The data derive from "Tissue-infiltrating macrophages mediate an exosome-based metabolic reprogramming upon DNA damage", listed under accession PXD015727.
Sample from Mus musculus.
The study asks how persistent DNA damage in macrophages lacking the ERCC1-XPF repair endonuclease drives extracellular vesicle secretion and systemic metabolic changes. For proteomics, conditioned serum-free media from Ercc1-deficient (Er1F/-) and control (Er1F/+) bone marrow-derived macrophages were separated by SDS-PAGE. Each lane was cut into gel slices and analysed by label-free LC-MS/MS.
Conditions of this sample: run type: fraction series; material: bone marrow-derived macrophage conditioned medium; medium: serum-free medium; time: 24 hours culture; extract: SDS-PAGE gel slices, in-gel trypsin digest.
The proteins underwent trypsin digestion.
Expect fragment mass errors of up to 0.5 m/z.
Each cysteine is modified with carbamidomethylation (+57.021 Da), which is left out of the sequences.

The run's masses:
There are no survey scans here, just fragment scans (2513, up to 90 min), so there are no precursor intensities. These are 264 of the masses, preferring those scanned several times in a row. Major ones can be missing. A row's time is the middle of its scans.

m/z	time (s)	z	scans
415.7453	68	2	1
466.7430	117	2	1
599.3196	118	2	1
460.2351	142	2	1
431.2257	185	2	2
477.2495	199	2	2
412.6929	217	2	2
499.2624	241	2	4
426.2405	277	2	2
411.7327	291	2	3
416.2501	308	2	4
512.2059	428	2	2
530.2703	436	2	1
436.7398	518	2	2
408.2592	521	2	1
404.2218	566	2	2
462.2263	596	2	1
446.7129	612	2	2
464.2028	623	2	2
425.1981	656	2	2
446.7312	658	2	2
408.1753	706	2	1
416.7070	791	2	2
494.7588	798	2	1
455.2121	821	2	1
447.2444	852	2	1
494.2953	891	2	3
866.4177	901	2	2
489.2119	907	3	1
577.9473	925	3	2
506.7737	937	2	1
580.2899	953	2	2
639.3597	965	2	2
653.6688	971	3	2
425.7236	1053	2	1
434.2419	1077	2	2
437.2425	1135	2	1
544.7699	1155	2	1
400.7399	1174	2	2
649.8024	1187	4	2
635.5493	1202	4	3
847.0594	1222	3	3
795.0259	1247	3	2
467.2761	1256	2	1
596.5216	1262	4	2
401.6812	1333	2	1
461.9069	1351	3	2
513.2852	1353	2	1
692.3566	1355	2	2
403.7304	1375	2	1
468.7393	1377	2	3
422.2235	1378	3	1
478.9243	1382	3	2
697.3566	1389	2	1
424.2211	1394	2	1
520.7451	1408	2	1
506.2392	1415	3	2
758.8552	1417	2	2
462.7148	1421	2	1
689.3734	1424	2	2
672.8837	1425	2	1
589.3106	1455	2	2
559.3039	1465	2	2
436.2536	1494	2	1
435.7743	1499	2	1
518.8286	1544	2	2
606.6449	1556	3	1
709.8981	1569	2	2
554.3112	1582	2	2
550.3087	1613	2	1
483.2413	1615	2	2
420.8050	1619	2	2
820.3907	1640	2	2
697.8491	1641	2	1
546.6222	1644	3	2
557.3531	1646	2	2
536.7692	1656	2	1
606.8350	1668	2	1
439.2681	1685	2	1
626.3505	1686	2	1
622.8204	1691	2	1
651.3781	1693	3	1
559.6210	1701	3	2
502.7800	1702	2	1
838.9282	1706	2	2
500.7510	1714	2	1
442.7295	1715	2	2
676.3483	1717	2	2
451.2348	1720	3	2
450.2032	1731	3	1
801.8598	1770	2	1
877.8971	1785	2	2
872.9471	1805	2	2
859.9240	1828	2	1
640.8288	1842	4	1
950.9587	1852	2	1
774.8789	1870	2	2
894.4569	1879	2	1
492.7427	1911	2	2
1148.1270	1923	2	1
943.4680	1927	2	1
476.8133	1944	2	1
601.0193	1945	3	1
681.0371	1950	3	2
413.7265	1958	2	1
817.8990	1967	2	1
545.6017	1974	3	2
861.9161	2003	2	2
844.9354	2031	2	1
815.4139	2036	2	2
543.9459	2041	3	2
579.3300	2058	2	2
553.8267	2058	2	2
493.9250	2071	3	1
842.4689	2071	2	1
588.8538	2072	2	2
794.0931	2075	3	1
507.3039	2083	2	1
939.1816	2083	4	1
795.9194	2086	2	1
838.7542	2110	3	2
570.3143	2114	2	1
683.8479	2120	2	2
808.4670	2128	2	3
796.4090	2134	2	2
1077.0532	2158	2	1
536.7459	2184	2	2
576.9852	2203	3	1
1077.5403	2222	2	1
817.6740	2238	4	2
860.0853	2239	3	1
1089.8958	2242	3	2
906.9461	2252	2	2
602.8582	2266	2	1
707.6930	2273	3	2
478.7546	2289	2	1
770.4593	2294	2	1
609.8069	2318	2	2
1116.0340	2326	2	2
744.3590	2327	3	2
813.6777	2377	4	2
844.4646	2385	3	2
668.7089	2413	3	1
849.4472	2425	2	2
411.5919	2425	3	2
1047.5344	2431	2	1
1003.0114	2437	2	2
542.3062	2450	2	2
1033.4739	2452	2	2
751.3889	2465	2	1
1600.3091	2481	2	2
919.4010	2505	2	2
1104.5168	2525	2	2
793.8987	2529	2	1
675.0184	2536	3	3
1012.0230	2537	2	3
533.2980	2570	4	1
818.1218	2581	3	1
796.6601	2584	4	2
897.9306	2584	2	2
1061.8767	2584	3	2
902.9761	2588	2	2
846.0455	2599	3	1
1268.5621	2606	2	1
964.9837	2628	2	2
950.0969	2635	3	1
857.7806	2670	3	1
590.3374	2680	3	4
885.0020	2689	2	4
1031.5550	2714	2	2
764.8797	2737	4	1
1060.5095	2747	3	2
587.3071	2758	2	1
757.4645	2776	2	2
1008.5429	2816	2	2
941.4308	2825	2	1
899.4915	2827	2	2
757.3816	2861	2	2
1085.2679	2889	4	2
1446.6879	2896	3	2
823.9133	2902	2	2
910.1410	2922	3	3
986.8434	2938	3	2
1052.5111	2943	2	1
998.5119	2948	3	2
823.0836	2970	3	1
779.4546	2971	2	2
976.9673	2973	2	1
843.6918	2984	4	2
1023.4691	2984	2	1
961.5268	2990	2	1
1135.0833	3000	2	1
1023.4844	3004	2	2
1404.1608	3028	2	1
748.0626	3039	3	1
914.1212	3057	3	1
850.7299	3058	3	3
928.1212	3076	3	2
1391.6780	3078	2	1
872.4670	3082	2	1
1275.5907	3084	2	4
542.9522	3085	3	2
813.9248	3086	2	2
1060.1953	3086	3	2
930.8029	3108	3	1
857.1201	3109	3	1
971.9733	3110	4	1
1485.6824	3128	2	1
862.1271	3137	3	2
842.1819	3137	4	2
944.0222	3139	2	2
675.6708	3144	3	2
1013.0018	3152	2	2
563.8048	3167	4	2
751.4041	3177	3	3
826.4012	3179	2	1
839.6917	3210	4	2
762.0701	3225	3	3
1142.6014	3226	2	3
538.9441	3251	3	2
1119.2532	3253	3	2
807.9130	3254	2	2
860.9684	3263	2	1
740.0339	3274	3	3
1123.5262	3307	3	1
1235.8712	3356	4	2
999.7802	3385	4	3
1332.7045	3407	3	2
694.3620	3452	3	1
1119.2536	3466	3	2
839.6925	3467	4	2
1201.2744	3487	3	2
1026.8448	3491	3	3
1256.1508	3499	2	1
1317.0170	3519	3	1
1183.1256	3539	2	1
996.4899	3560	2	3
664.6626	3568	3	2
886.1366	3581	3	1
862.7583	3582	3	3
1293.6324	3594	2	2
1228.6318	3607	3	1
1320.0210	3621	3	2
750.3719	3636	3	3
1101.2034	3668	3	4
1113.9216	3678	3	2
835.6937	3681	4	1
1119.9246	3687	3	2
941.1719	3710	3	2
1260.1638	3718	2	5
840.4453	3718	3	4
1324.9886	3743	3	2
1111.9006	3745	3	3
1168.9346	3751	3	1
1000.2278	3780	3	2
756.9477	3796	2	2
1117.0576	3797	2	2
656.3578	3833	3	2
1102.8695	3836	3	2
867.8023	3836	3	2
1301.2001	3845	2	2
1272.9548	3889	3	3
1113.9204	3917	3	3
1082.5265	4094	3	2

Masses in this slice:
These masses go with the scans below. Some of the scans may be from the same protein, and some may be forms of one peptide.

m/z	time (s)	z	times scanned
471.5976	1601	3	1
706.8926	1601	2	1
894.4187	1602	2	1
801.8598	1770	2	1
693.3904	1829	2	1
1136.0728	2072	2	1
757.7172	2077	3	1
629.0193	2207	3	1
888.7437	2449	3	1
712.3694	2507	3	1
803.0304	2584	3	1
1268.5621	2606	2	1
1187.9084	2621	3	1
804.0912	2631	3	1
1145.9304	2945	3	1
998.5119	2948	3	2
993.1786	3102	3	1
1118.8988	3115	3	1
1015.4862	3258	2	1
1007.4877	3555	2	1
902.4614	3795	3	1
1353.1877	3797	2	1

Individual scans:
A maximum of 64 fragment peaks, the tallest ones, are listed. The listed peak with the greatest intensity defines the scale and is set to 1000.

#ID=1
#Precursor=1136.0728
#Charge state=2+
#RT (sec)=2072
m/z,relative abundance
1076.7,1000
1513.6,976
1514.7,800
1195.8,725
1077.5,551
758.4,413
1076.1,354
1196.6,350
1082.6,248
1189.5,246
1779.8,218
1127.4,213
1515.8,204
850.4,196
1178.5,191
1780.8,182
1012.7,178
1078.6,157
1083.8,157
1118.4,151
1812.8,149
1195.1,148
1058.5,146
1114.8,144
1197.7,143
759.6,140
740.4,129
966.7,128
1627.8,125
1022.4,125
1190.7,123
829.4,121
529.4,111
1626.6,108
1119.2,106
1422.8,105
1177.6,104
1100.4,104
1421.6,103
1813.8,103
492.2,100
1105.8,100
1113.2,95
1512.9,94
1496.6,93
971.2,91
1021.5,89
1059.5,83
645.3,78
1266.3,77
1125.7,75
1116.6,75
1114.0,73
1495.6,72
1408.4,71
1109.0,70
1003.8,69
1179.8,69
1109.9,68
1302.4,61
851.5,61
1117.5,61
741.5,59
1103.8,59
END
Peak assignments: 492.2 y4, 850.4 y8, 1076.7 y10 +PE, 1189.5 y11 +L, 1302.4 y12 +L, 1513.6 y14 +PN, 1626.6 y15 +I, 1812.8 y17 +GE, 971.2 y18^2 +K, 1021.5 y19^2 +T, 645.3 b6, 758.4 b7 +I, 1082.6 b10 +PNL, 1195.8 b11 +L, 1421.6 b13 +PE, 1779.8 b17, 1058.5 y10-H2O, 1495.6 y14-H2O, 1496.6 y14-NH3, 740.4 b7-H2O, 1177.6 b11-H2O, 1012.7 b19^2 or y19-H2O^2, 759.6 b7+i, 851.5 y8+i, 1059.5 y10-H2O+i, 1083.8 b10+i, 1196.6 b11+i, 1422.8 b13+i, 1514.7 y14+i, 1627.8 y15+i, 1780.8 b17+i, 1813.8 y17+i
Match: TQTKGEIPNLLPEGSVDEDTK
Match confidence: 0.99
Source protein: Plasminogen activator inhibitor 2, macrophage (Serpinb2, P12388)

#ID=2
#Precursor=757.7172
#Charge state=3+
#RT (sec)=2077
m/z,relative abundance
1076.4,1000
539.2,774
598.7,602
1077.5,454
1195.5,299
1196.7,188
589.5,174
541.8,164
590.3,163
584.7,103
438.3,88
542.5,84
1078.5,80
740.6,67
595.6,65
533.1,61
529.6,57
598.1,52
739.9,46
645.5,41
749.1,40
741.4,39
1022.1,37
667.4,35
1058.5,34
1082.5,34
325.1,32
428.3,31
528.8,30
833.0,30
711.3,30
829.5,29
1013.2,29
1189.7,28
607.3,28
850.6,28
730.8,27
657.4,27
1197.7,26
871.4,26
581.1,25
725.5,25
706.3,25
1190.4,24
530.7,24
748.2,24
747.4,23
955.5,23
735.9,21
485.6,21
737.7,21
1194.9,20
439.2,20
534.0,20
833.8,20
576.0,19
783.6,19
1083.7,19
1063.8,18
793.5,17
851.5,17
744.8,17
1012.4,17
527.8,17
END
The same neutral mass as scan 1, in a different charge state and at about the same time. Recurring here: that scan's b10, b11, y10 and y11.
Peak assignments: 607.3 y5, 706.3 y6 +V, 1076.4 y10, 539.2 y10^2, 1189.7 y11 +L, 1082.5 b10, 541.8 b10^2, 1195.5 b11 +L, 598.7 b11^2, 711.3 b13^2 +PE, 739.9 b14^2 +G, 833.0 b16^2 +SV, 589.5 b11-H2O^2, 1077.5 y10+i, 1083.7 b10+i
Match: TQTKGEIPNLLPEGSVDEDTK
Match confidence: 0.99
Source protein: Plasminogen activator inhibitor 2, macrophage (Serpinb2, P12388)

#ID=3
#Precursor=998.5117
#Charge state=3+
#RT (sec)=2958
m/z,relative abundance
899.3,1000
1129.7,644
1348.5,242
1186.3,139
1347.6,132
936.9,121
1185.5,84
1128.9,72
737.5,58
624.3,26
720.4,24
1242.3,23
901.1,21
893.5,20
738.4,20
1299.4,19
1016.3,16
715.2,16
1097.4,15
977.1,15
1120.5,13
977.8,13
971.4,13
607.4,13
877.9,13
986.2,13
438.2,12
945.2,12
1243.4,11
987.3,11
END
Peak assignments: 1128.9 y20^2, 1185.5 y21^2 +L, 1242.3 y22^2 +L, 1347.6 y24^2 +PN, 899.3 y24^3, 936.9 y25^3 +I, 624.3 b6, 737.5 b7 +L, 720.4 b7-NH3, 738.4 b7+i
Match: GEIPNLLPEGSVDEDTKM[Oxidation]VLVNAVYFK
Match confidence: 0.90
Source protein: Plasminogen activator inhibitor 2, macrophage (Serpinb2, P12388)

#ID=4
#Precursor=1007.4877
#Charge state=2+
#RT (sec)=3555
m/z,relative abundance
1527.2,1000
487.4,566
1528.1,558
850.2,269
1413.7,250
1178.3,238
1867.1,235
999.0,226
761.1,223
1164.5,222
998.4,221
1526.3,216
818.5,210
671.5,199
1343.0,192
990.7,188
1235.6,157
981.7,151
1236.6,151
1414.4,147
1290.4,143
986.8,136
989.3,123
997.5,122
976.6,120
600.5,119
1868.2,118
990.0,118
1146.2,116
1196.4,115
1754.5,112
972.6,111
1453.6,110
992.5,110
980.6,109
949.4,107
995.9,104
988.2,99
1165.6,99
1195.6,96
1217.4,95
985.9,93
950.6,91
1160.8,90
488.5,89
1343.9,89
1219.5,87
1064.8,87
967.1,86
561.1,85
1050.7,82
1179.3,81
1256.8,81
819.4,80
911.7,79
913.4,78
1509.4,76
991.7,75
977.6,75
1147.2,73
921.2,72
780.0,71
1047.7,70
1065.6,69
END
Peak assignments: 487.4 y4, 600.5 y5 +L, 671.5 y6 +A, 818.5 y7 +F, 949.4 y8 +M, 1050.7 y9 +T, 1164.5 y10 +N, 1235.6 y11 +A, 1453.6 y13 +SM, 913.4 y16^2 +EEL, 561.1 b4, 850.2 b7 +SMA, 1196.4 b10 +NTM, 1414.4 b12 +FA, 1527.2 b13 +L, 761.1 b6-H2O, 1178.3 b10-H2O, 1509.4 b13-H2O, 998.4 parent-H2O^2, 488.5 y4+i, 819.4 y7+i, 1165.6 y10+i, 1236.6 y11+i, 1528.1 b13+i
Match: [Acetyl]-M[Oxidation]EELSMANTMFALNLLK
Match confidence: 0.75
Close rivals: [Acetyl]-MEELSM[Oxidation]ANTMFALNLLK - 0.25
Positional isomers that this scan does not fully resolve.
Source protein: Plasminogen activator inhibitor 2, macrophage (Serpinb2, P12388)

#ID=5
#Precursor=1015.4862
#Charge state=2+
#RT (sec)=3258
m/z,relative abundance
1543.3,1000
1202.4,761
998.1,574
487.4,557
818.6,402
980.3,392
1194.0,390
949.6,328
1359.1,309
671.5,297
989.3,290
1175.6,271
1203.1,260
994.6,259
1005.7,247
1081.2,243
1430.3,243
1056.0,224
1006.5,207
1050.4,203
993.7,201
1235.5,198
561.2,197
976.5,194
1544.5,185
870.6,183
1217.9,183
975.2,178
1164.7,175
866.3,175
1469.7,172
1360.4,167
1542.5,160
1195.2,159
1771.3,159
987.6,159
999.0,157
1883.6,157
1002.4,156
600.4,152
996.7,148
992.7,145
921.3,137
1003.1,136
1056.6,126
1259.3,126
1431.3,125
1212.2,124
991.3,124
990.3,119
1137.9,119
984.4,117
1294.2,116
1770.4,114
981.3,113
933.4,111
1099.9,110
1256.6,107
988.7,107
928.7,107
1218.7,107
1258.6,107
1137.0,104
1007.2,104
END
Peak assignments: 487.4 y4, 600.4 y5 +L, 671.5 y6 +A, 818.6 y7 +F, 949.6 y8 +M, 1050.4 y9 +T, 1164.7 y10 +N, 1235.5 y11 +A, 1469.7 y13 +SM[Oxidation], 561.2 b4, 866.3 b7 +SM[Oxidation]A, 980.3 b8 +N, 1081.2 b9 +T, 1212.2 b10 +M, 1359.1 b11 +F, 1430.3 b12 +A, 1543.3 b13 +L, 1883.6 b16 +NLL, 981.3 b8+i, 1431.3 b12+i, 1544.5 b13+i
Match: [Acetyl]-M[Oxidation]EELSM[Oxidation]ANTMFALNLLK
Match confidence: 0.99
Source protein: Plasminogen activator inhibitor 2, macrophage (Serpinb2, P12388)

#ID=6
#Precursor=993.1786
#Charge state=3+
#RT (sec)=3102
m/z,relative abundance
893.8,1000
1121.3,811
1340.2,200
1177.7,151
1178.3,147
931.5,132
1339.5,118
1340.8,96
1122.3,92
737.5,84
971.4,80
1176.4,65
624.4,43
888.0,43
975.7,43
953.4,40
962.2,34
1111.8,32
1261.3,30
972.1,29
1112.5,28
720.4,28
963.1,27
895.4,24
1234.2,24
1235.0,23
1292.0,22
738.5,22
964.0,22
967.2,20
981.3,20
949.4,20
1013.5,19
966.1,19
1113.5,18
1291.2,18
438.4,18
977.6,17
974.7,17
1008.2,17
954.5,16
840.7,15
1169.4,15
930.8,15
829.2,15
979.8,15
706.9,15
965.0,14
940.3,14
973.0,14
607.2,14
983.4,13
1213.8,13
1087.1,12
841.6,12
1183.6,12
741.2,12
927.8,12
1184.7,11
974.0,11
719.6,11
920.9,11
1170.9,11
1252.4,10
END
Relative to scan 3, the neutral mass is about 16.00 Da lighter. Shared peaks include scan 3's b7. Shifted by that mass, divided by the ion's charge: scan 3's y20^2 to 1121.3, y21^2 to 1177.7, y22^2 to 1234.2, y24^3 to 893.8, y25^3 to 931.5.
Peak assignments: 953.4 y8, 1121.3 y20^2, 1177.7 y21^2 +L, 1234.2 y22^2 +L, 1340.2 y24^2 +PN, 893.8 y24^3, 931.5 y25^3 +I, 737.5 b7, 1176.4 b22^2, 1261.3 b24^2 +AV, 720.4 b7-NH3, 738.5 b7+i, 954.5 y8+i
Match: GEIPNLLPEGSVDEDTKMVLVNAVYFK
Match confidence: 0.99
Source protein: Plasminogen activator inhibitor 2, macrophage (Serpinb2, P12388)

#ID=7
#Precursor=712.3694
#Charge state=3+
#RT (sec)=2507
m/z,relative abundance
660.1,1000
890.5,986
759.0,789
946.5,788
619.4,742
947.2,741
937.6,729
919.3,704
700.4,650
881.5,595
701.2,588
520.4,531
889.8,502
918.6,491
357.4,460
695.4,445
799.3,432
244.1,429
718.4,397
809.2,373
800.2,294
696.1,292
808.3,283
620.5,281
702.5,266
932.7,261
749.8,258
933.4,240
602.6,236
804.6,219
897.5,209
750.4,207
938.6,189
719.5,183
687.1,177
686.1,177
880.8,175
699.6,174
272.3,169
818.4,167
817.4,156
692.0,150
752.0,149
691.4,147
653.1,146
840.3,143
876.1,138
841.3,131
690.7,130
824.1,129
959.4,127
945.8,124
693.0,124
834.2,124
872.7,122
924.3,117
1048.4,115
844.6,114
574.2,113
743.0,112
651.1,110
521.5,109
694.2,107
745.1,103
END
Peak assignments: 244.1 y2 +PK, 357.4 y3 +I, 520.4 y4 +Y, 619.4 y5 +V, 718.4 y6 +V, 817.4 y7 +V, 932.7 y8 +D, 918.6 y16^2, 844.6 b7, 959.4 b8 +D, 602.6 b10^2 +ED, 660.1 b11^2 +D, 759.0 b13^2 +VV, 808.3 b14^2 +V, 889.8 b15^2 +Y, 946.5 b16^2 +I, 937.6 b16-H2O^2, 700.4 y6-H2O or b12-H2O^2, 521.5 y4+i, 620.5 y5+i, 719.5 y6+i
Match: WISKDTLDEDDVVVYIPK
Match confidence: 0.99
Source protein: Plasminogen activator inhibitor 2, macrophage (Serpinb2, P12388)

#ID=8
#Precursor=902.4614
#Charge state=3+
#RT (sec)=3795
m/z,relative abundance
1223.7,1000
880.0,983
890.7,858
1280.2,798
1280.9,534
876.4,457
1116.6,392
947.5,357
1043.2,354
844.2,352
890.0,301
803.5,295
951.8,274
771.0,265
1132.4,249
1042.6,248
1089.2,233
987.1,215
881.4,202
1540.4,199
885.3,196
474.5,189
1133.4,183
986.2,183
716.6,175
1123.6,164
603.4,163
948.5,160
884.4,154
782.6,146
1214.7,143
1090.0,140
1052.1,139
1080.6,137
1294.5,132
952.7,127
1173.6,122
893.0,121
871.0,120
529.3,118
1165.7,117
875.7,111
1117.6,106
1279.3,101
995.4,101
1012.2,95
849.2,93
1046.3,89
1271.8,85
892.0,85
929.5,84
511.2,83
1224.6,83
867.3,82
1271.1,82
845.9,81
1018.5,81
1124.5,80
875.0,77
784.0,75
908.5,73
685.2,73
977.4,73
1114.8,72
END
Peak assignments: 603.4 y5, 716.6 y6 +L, 803.5 y7 +S, 890.7 y8 +S, 947.5 y9 +G, 1018.5 y10 +A, 1165.7 y11 +F, 1089.2 y19^2, 529.3 b6, 844.2 b15^2, 880.0 b16^2 +A, 908.5 b17^2 +G, 995.4 b19^2 +SS, 1052.1 b20^2 +L, 1116.6 b21^2 +E, 1223.7 b23^2 +DV, 1280.2 b24^2 +L, 929.5 y9-H2O, 1043.2 b20-H2O^2, 1214.7 b23-H2O^2, 474.5 y4 or y9^2, 771.0 b14^2 or y14-H2O^2, 948.5 y9+i
Match: VASALSPYEQTFFVFAGSSLEDVLK
Match confidence: 0.99
Source protein: Transcobalamin-2 (Tcn2, O88968)

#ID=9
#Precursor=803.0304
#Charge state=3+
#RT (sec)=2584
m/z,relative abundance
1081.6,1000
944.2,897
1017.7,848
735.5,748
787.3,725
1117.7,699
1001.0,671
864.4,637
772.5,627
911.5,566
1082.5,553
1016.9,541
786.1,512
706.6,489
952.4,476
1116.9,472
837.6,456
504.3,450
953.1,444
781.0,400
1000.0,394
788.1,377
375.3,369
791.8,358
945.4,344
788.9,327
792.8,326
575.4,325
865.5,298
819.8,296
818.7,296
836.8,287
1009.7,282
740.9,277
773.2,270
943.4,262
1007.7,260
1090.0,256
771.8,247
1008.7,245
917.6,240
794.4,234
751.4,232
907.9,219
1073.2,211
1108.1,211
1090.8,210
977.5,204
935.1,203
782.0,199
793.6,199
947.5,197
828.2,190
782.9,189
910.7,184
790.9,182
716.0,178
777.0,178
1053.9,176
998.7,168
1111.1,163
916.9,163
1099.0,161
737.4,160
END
Peak assignments: 375.3 y3 +EAR, 504.3 y4 +E, 575.4 y5 +A, 735.5 y6 +C, 864.4 y7 +E, 977.5 y8 +L, 818.7 y14^2, 998.7 b8, 716.0 b12^2, 836.8 b14^2 +LE, 916.9 b15^2 +C, 952.4 b16^2 +A, 1016.9 b17^2 +E, 1081.6 b18^2 +E, 1116.9 b19^2 +A, 828.2 b14-H2O^2, 1108.1 b19-H2O^2, 772.5 b6 or b13^2, 865.5 y7+i
Match: KYYSTEPEAVDFLECAEEAR
Match confidence: 0.99
Source protein: Plasminogen activator inhibitor 2, macrophage (Serpinb2, P12388)

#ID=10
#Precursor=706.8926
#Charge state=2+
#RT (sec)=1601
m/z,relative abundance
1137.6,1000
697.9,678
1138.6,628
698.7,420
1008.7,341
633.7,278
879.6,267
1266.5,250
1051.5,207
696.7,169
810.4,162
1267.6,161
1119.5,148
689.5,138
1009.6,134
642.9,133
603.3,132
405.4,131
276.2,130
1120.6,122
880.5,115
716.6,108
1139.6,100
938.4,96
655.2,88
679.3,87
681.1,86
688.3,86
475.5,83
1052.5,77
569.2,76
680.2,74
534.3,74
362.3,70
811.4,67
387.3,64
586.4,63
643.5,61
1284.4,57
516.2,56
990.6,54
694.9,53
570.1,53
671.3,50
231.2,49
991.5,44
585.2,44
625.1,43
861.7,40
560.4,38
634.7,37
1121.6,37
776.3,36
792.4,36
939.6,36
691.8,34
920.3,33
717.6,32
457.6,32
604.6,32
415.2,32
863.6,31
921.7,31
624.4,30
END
Peak assignments: 362.3 y3 +SKK, 475.5 y4 +L, 603.3 y5 +Q, 716.6 y6 +I, 879.6 y7 +Y, 1008.7 y8 +E, 1137.6 y9 +E, 276.2 b2 +FK, 405.4 b3 +E, 534.3 b4 +E, 810.4 b6 +YI, 938.4 b7 +Q, 1051.5 b8 +L, 1266.5 b10 +SK, 586.4 y5-NH3, 990.6 y8-H2O, 387.3 b3-H2O, 516.2 b4-H2O, 679.3 b5-H2O, 792.4 b6-H2O, 633.7 y10^2 or b10^2, 697.9 parent-H2O^2, 717.6 y6+i, 811.4 b6+i, 880.5 y7+i, 939.6 b7+i, 1009.6 y8+i, 1052.5 b8+i, 1267.6 b10+i
Match: FKEEYIQLSKK
Match confidence: 0.99
Source protein: Plasminogen activator inhibitor 2, macrophage (Serpinb2, P12388)

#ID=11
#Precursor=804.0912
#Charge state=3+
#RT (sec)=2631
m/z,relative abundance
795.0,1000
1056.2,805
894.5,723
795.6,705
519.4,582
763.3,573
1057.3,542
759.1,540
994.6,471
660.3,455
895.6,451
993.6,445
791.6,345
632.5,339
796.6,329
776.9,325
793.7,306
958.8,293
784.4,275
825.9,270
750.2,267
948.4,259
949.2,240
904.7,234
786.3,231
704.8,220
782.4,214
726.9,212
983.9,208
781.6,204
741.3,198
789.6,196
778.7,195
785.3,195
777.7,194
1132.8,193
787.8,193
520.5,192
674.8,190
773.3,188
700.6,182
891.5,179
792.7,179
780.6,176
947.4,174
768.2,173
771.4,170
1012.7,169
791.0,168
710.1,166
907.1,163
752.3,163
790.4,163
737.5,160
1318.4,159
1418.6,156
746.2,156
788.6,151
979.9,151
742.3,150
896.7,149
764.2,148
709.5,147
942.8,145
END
Compared with scan 7, this peptide measures about 275.17 Da heavier. Recurring here: that scan's b13^2. Shifted by that mass: scan 7's y2 to 519.4 (y4 here), y3 to 632.5 (y5 here), y4 to 795.6 (y6 here), y5 to 894.5 (y7 here), y6 to 993.6 (y8 here).
Peak assignments: 519.4 y4, 632.5 y5 +I, 795.6 y6 +Y, 894.5 y7 +V, 993.6 y8 +V, 726.9 y12^2, 784.4 y13^2 +D, 1012.7 y17^2, 1056.2 y18^2 +S, 704.8 y18^3, 709.5 b12^2, 759.1 b13^2 +V, 1132.8 b19^2, 520.5 y4+i, 796.6 y6+i, 895.6 y7+i
Match: WISKDTLDEDDVVVYIPKFK
Match confidence: 0.99
Source protein: Plasminogen activator inhibitor 2, macrophage (Serpinb2, P12388)

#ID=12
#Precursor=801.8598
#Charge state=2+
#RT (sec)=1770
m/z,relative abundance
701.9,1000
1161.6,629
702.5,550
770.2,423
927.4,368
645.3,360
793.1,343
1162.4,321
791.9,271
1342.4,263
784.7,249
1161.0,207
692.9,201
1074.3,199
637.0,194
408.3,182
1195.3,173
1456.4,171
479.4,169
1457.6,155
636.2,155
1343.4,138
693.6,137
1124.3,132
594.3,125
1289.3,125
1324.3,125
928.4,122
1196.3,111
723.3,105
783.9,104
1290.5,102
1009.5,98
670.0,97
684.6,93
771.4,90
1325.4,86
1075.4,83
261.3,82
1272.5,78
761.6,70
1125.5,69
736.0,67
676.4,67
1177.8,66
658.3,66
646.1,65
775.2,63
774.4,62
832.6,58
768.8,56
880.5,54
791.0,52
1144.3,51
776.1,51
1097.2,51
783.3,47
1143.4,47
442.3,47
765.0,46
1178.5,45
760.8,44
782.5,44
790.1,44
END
Peak assignments: 261.3 y2 +NK, 408.3 y3 +F, 479.4 y4 +A, 594.3 y5 +D, 723.3 y6 +E, 927.4 y8 +GM[Oxidation], 1074.3 y9 +M[Oxidation], 1161.6 y10 +S, 1289.3 y11 +Q, 645.3 y11^2, 701.9 y12^2 +L, 442.3 b4, 676.4 b6 +SM[Oxidation], 880.5 b8 +GM[Oxidation], 1009.5 b9 +E, 1124.3 b10 +D, 1195.3 b11 +A, 1342.4 b12 +F, 1456.4 b13 +N, 1143.4 y10-H2O, 1144.3 y10-NH3, 1272.5 y11-NH3, 636.2 y11-H2O^2, 692.9 y12-H2O^2, 658.3 b6-H2O, 1178.5 b11-NH3, 793.1 parent-H2O^2, 928.4 y8+i, 1075.4 y9+i, 1196.3 b11+i, 1343.4 b12+i, 1457.6 b13+i
Match: SILQSM[Oxidation]GM[Oxidation]EDAFNK
Match confidence: 0.99
Source protein: Plasminogen activator inhibitor 2, macrophage (Serpinb2, P12388)

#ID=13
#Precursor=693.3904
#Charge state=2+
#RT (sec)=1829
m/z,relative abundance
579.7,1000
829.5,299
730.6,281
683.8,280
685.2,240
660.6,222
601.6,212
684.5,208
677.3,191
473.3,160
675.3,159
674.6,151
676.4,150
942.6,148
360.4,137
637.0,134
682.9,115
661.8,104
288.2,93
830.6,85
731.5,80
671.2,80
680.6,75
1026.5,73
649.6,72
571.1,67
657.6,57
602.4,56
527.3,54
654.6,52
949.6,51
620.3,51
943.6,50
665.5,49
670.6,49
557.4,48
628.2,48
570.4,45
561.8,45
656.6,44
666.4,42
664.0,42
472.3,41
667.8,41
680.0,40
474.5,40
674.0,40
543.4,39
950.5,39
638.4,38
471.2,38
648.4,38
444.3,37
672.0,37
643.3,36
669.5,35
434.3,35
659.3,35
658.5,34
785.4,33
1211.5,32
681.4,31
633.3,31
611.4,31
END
Peak assignments: 360.4 y3 +GQR, 473.3 y4 +L, 601.6 y5 +K, 730.6 y6 +E, 829.5 y7 +V, 942.6 y8 +L, 579.7 y10^2 +SQ, 637.0 y11^2 +D, 444.3 b4, 557.4 b5 +L, 656.6 b6 +V, 785.4 b7 +E, 1026.5 b9 +KL, 638.4 b6-H2O, 288.2 a3, 684.5 parent-H2O^2, 474.5 y4+i, 602.4 y5+i, 731.5 y6+i, 830.6 y7+i, 943.6 y8+i
Match: IDSQLVEKLGQR
Match confidence: 0.99
Source protein: Transcobalamin-2 (Tcn2, O88968)

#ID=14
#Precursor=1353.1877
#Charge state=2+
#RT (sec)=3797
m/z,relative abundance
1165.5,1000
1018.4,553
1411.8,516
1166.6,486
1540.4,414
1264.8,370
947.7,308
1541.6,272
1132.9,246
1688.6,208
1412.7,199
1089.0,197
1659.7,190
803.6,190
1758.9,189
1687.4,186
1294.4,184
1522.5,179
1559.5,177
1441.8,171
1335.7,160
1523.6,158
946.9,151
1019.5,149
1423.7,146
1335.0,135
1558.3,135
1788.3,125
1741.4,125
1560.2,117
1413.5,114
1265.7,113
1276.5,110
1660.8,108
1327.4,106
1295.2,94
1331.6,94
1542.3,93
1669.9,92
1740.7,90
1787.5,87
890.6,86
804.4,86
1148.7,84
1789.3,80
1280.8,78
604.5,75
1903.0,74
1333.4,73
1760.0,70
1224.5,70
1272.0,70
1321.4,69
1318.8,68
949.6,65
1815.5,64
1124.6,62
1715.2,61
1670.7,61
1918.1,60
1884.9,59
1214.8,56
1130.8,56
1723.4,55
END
Same neutral mass as scan 8, in a different charge state and at about the same time. The peaks in common include that scan's y7, y8, y9, y10, y11 and y19^2.
Peak assignments: 803.6 y7, 890.6 y8 +S, 947.7 y9 +G, 1018.4 y10 +A, 1165.5 y11 +F, 1264.8 y12 +V, 1411.8 y13 +F, 1659.7 y15 +TF, 1089.0 y19^2, 1132.9 y20^2 +S, 1224.5 y22^2 +AL, 1294.4 b12, 1441.8 b13 +F, 1540.4 b14 +V, 1758.9 b16 +FA, 1903.0 b18 +GS, 1148.7 y11-NH3, 1276.5 b12-H2O, 1423.7 b13-H2O, 1669.9 b15-H2O, 1884.9 b18-H2O, 804.4 y7+i, 1019.5 y10+i, 1166.6 y11+i, 1265.7 y12+i, 1295.2 b12+i, 1412.7 y13+i, 1541.6 b14+i, 1660.8 y15+i, 1760.0 b16+i
Match: VASALSPYEQTFFVFAGSSLEDVLK
Match confidence: 0.99
Source protein: Transcobalamin-2 (Tcn2, O88968)

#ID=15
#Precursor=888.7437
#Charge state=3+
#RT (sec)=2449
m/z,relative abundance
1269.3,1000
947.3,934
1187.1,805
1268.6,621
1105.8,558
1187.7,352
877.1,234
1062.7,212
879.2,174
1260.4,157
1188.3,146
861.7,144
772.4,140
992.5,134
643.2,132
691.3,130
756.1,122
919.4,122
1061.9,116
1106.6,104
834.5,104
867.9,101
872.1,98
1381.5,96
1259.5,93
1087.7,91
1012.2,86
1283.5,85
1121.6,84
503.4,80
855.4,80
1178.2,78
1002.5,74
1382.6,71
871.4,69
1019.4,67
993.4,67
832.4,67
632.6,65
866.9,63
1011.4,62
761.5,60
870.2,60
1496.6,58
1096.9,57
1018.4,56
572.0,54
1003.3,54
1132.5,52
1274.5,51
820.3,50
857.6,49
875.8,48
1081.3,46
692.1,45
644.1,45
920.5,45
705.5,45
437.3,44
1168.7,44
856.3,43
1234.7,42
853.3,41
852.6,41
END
Relative to scan 9, this peptide measures about 257.14 Da heavier. The peaks in common include scan 9's b18^2. Moved by the same mass: that scan's y4 to 761.5 (y6 here), y5 to 832.4 (y7 here), y6 to 992.5 (y8 here), y7 to 1121.6 (y9 here), y8 to 1234.7 (y10 here).
Peak assignments: 503.4 y4, 761.5 y6 +EE, 832.4 y7 +A, 992.5 y8 +C, 1121.6 y9 +E, 1234.7 y10 +L, 1381.5 y11 +F, 691.3 y11^2, 1496.6 y12 +D, 947.3 y16^2, 1011.4 y17^2 +E, 1061.9 y18^2 +T, 1105.8 y19^2 +S, 1187.1 y20^2 +Y, 1268.6 y21^2 +Y, 643.2 b5, 1283.5 b11, 1081.3 b18^2, 1002.5 y17-H2O^2, 437.3 b3-H2O, 772.4 b13^2 or b6, 1259.5 b21^2 or y21-H2O^2, 644.1 b5+i, 993.4 y8+i, 1382.6 y11+i
Match: KYYSTEPEAVDFLECAEEAREK
Match confidence: 0.99
Source protein: Plasminogen activator inhibitor 2, macrophage (Serpinb2, P12388)

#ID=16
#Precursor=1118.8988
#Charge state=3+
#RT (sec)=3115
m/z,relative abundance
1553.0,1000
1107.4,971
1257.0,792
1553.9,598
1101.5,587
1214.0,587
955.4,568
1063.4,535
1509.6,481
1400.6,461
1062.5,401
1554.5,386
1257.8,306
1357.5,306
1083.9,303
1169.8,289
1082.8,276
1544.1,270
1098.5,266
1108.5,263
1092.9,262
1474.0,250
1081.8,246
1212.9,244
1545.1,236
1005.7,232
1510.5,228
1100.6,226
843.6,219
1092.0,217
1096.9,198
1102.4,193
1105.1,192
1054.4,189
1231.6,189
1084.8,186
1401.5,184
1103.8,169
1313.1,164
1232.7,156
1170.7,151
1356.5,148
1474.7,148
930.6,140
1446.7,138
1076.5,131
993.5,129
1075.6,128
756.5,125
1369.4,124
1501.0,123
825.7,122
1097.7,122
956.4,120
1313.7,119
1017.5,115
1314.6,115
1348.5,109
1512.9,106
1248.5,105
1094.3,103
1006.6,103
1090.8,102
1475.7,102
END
Peak assignments: 993.5 y9, 756.5 y13^2, 955.4 y17^2, 1005.7 y18^2 +T, 1062.5 y19^2 +N, 1169.8 y21^2 +TI, 1257.0 y23^2 +SS, 1313.1 y24^2 +L, 1400.6 y26^2 +SS, 1474.0 y27^2 +F, 1509.6 y28^2 +A, 1553.0 y29^2 +S, 843.6 b8, 930.6 b9 +S, 1017.5 b10 +S, 1231.6 b12 +TI, 1446.7 b14 +NT, 1100.6 b11-H2O, 1232.7 b12+i
Match: IHSAFSSLSSTINTPQGDYLLESANKLFGEK
Match confidence: 0.99
Source protein: Plasminogen activator inhibitor 2, macrophage (Serpinb2, P12388)

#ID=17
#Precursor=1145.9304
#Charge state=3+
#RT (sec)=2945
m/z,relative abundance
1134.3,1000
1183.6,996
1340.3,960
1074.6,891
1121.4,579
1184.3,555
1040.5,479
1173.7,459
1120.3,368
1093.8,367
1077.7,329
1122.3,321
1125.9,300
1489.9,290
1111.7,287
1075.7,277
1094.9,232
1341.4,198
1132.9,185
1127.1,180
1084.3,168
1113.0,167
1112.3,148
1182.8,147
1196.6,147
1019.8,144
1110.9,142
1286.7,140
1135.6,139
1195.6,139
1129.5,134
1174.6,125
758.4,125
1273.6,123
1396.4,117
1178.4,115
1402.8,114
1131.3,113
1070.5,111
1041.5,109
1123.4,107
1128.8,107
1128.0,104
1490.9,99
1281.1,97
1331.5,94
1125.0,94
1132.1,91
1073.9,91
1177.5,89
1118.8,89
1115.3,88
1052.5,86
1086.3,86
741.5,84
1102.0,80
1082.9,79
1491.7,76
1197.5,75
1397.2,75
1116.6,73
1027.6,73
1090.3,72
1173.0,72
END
Peak assignments: 741.5 y6, 1052.5 y9 +VLV, 1183.6 y10 +M, 1121.4 y20^2, 758.4 b7, 1195.6 b11, 1177.5 y21^2 or b11-H2O, 1396.4 y25^2 or b26-H2O^2
Match: TQTKGEIPNLLPEGSVDEDTKMVLVNAVYFK
Match confidence: 0.90
Source protein: Plasminogen activator inhibitor 2, macrophage (Serpinb2, P12388)

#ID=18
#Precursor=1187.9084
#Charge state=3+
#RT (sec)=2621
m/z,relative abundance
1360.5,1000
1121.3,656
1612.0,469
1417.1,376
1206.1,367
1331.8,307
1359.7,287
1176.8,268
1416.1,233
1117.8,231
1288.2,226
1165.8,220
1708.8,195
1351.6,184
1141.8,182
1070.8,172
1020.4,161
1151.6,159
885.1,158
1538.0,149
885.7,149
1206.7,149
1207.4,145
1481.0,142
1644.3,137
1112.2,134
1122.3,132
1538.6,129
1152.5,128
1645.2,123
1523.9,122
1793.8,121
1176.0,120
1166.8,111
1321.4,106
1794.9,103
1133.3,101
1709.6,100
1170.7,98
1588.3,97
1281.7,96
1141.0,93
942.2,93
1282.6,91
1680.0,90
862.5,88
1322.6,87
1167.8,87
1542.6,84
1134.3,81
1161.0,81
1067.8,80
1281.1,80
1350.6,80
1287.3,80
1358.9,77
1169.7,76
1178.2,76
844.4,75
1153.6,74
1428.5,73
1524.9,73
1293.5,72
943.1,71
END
Peak assignments: 862.5 y7, 1281.7 y11, 1428.5 y12 +F, 1542.6 y13 +N, 885.1 y15^2 +PE, 942.2 y16^2 +N, 1020.4 y17^2 +R, 1070.8 y18^2 +T, 1121.3 y19^2 +T, 1206.1 y21^2 +GI, 1359.7 y24^2 +GSY, 1416.1 y25^2 +I, 1481.0 y26^2 +E, 1538.0 y27^2 +N, 844.4 b7, 1151.6 b10 +GSY, 1680.0 b15, 1793.8 b16 +N, 1067.8 b19^2 +PEN, 1141.0 b20^2 +F, 1644.3 b29^2, 1708.8 b30^2 +Q, 1523.9 b14 or b27^2, 1152.5 b10+i, 1282.6 y11+i, 1794.9 b16+i
Match: VLQFNEIGSYGITTRNPENFSGCDFAQQIQK
Match confidence: 0.99
Source protein: Plasminogen activator inhibitor 2, macrophage (Serpinb2, P12388)

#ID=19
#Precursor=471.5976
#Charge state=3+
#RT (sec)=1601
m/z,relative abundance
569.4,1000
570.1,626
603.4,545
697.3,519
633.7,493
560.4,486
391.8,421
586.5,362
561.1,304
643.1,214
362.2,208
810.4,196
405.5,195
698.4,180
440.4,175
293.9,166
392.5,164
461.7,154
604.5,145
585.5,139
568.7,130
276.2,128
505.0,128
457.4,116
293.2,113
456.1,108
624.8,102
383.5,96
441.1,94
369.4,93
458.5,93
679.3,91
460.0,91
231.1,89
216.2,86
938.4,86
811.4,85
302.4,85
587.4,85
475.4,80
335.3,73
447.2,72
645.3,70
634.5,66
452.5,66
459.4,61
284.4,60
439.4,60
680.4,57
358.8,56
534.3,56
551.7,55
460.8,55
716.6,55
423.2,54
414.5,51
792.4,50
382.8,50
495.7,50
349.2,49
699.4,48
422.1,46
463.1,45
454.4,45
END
The same neutral mass as scan 10, in a different charge state and at about the same time. The peaks in common include that scan's b2, b4, b6, b7, y3, y4, y5 and y6.
Peak assignments: 362.2 y3 +SKK, 475.4 y4 +L, 603.4 y5 +Q, 302.4 y5^2, 716.6 y6 +I, 358.8 y6^2, 440.4 y7^2 +Y, 505.0 y8^2 +E, 569.4 y9^2 +E, 276.2 b2 +FK, 534.3 b4 +EE, 697.3 b5 +Y, 349.2 b5^2, 810.4 b6 +I, 938.4 b7 +Q, 495.7 y8-H2O^2, 679.3 b5-H2O, 792.4 b6-H2O, 460.8 b7-H2O^2, 633.7 b10^2 or y10^2, 604.5 y5+i, 698.4 b5+i, 811.4 b6+i
Match: FKEEYIQLSKK
Match confidence: 0.99
Source protein: Plasminogen activator inhibitor 2, macrophage (Serpinb2, P12388)

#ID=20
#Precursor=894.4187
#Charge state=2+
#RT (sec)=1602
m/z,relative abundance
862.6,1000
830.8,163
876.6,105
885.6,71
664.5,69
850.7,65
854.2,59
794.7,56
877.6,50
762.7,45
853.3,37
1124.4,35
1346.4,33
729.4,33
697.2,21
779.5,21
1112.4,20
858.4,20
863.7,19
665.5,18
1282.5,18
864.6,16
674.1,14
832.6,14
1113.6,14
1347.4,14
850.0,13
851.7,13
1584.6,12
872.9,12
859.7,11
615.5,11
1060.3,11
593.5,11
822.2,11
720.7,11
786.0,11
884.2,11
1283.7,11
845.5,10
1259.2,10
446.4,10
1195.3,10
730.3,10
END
Relative to scan 12, this peptide measures about 185.12 Da heavier. Recurring here: scan 12's b10. Moved by the same mass, divided by the ion's charge: scan 12's y4 to 664.5 (y6 here), y5 to 779.5 (y7 here), y8 to 1112.4 (y10 here), y10 to 1346.4 (y12 here), y12^2 to 794.7 (y14^2 here).
Peak assignments: 664.5 y6, 779.5 y7 +D, 1112.4 y10 +GM[Oxidation]E, 1346.4 y12 +SM[Oxidation], 794.7 y14^2 +LQ, 1124.4 b10, 862.6 b8-H2O, 885.6 parent-H2O^2, 665.5 y6+i, 863.7 b8-H2O+i, 1347.4 y12+i
Match: SILQSM[Oxidation]GM[Oxidation]EDAFNKGK
Match confidence: 0.99
Source protein: Plasminogen activator inhibitor 2, macrophage (Serpinb2, P12388)

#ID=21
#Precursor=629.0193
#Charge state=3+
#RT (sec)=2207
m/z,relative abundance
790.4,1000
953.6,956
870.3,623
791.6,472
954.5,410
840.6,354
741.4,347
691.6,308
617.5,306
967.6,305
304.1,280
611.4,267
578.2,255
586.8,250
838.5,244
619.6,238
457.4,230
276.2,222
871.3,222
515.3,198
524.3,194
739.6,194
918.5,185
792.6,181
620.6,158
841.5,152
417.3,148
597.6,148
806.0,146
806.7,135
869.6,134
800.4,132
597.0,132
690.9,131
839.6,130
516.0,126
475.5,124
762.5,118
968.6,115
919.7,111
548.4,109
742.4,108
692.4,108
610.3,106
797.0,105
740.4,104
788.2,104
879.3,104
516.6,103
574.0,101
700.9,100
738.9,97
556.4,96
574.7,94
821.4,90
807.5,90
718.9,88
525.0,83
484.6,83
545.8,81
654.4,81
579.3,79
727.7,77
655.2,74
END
Peak assignments: 967.6 y8, 790.4 b7, 918.5 b8 +K, 806.0 b14^2, 870.3 b15^2 +Q, 821.4 y7-H2O, 484.6 y8^2 or b13^3, 548.4 y9^2 or y4, 919.7 b8+i, 968.6 y8+i
Match: TFFPLALKKHGPICQK
Match confidence: 0.75
Close rivals: anything else - 0.25
Source protein: Zinc finger C2HC domain-containing protein 1A (Zc2hc1a, Q8BJH1), if the peptide is right

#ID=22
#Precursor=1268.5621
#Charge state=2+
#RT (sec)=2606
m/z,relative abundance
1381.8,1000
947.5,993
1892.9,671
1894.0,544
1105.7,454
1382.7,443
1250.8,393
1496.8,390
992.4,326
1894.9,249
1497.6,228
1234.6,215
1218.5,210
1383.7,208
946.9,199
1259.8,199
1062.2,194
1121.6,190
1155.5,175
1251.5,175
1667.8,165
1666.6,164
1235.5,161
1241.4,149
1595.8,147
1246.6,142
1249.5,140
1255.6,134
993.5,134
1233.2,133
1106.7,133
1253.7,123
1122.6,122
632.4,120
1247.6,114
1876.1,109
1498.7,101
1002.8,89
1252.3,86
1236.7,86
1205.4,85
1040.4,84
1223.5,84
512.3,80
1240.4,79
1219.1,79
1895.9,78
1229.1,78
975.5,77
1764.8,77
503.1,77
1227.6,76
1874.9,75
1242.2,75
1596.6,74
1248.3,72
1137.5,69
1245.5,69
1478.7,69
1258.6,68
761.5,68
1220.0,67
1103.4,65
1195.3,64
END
Relative to scan 15, this peptide measures about 128.10 Da lighter. The peaks in common include that scan's y8, y9, y10, y11, y12, y16^2, y18^2 and y19^2. Shifted by that mass: scan 15's b11 to 1155.5 (b10 here).
Peak assignments: 503.1 y4, 632.4 y5 +E, 761.5 y6 +E, 992.4 y8 +CA, 1121.6 y9 +E, 1234.6 y10 +L, 1381.8 y11 +F, 1496.8 y12 +D, 1595.8 y13 +V, 1666.6 y14 +A, 1892.9 y16 +PE, 946.9 y16^2, 1062.2 y18^2 +TE, 1105.7 y19^2 +S, 1040.4 b9, 1155.5 b10 +D, 975.5 y8-NH3, 1103.4 y9-H2O, 1478.7 y12-H2O, 1874.9 y16-H2O, 1137.5 b10-H2O, 1259.8 parent-H2O^2, 993.5 y8+i, 1122.6 y9+i, 1235.5 y10+i, 1382.7 y11+i, 1497.6 y12+i, 1596.6 y13+i, 1667.8 y14+i, 1894.0 y16+i
Match: YYSTEPEAVDFLECAEEAREK
Match confidence: 0.99
Source protein: Plasminogen activator inhibitor 2, macrophage (Serpinb2, P12388)

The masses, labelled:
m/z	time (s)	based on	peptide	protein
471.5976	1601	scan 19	FKEEYIQLSKK	Serpinb2
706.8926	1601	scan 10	FKEEYIQLSKK	Serpinb2
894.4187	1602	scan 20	SILQSM[Oxidation]GM[Oxidation]EDAFNKGK	Serpinb2
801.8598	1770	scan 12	SILQSM[Oxidation]GM[Oxidation]EDAFNK	Serpinb2
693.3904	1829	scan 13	IDSQLVEKLGQR	Tcn2
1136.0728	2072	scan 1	TQTKGEIPNLLPEGSVDEDTK	Serpinb2
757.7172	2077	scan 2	TQTKGEIPNLLPEGSVDEDTK	Serpinb2
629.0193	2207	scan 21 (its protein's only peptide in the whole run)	TFFPLALKKHGPICQK (uncertain)	Zc2hc1a, if the peptide is right (rests on one peptide)
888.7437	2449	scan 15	KYYSTEPEAVDFLECAEEAREK	Serpinb2
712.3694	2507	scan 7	WISKDTLDEDDVVVYIPK	Serpinb2
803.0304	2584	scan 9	KYYSTEPEAVDFLECAEEAR	Serpinb2
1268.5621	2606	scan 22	YYSTEPEAVDFLECAEEAREK	Serpinb2
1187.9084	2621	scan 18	VLQFNEIGSYGITTRNPENFSGCDFAQQIQK	Serpinb2
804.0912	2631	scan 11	WISKDTLDEDDVVVYIPKFK	Serpinb2
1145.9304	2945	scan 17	TQTKGEIPNLLPEGSVDEDTKMVLVNAVYFK	Serpinb2
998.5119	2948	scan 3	GEIPNLLPEGSVDEDTKM[Oxidation]VLVNAVYFK	Serpinb2
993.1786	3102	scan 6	GEIPNLLPEGSVDEDTKMVLVNAVYFK	Serpinb2
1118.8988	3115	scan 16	IHSAFSSLSSTINTPQGDYLLESANKLFGEK	Serpinb2
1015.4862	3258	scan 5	[Acetyl]-M[Oxidation]EELSM[Oxidation]ANTMFALNLLK	Serpinb2
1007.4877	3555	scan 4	[Acetyl]-M[Oxidation]EELSMANTMFALNLLK (site uncertain)	Serpinb2
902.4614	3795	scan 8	VASALSPYEQTFFVFAGSSLEDVLK	Tcn2
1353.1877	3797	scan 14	VASALSPYEQTFFVFAGSSLEDVLK	Tcn2

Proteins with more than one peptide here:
- Scans 1, 2, 3, 4, 5, 6, 7, 9, 10, 11, 12, 15, 16, 17, 18, 19, 20 and 22: 14 peptides of Plasminogen activator inhibitor 2, macrophage (Serpinb2, P12388). These scans cover residues 1-17, 57-87, 103-133, 137-168, 175-205, 294-313 and 322-337 of its 415 residues.
- Scans 8, 13 and 14: 2 peptides of Transcobalamin-2 (Tcn2, O88968). These scans cover residues 26-37 and 339-363 of its 430 residues.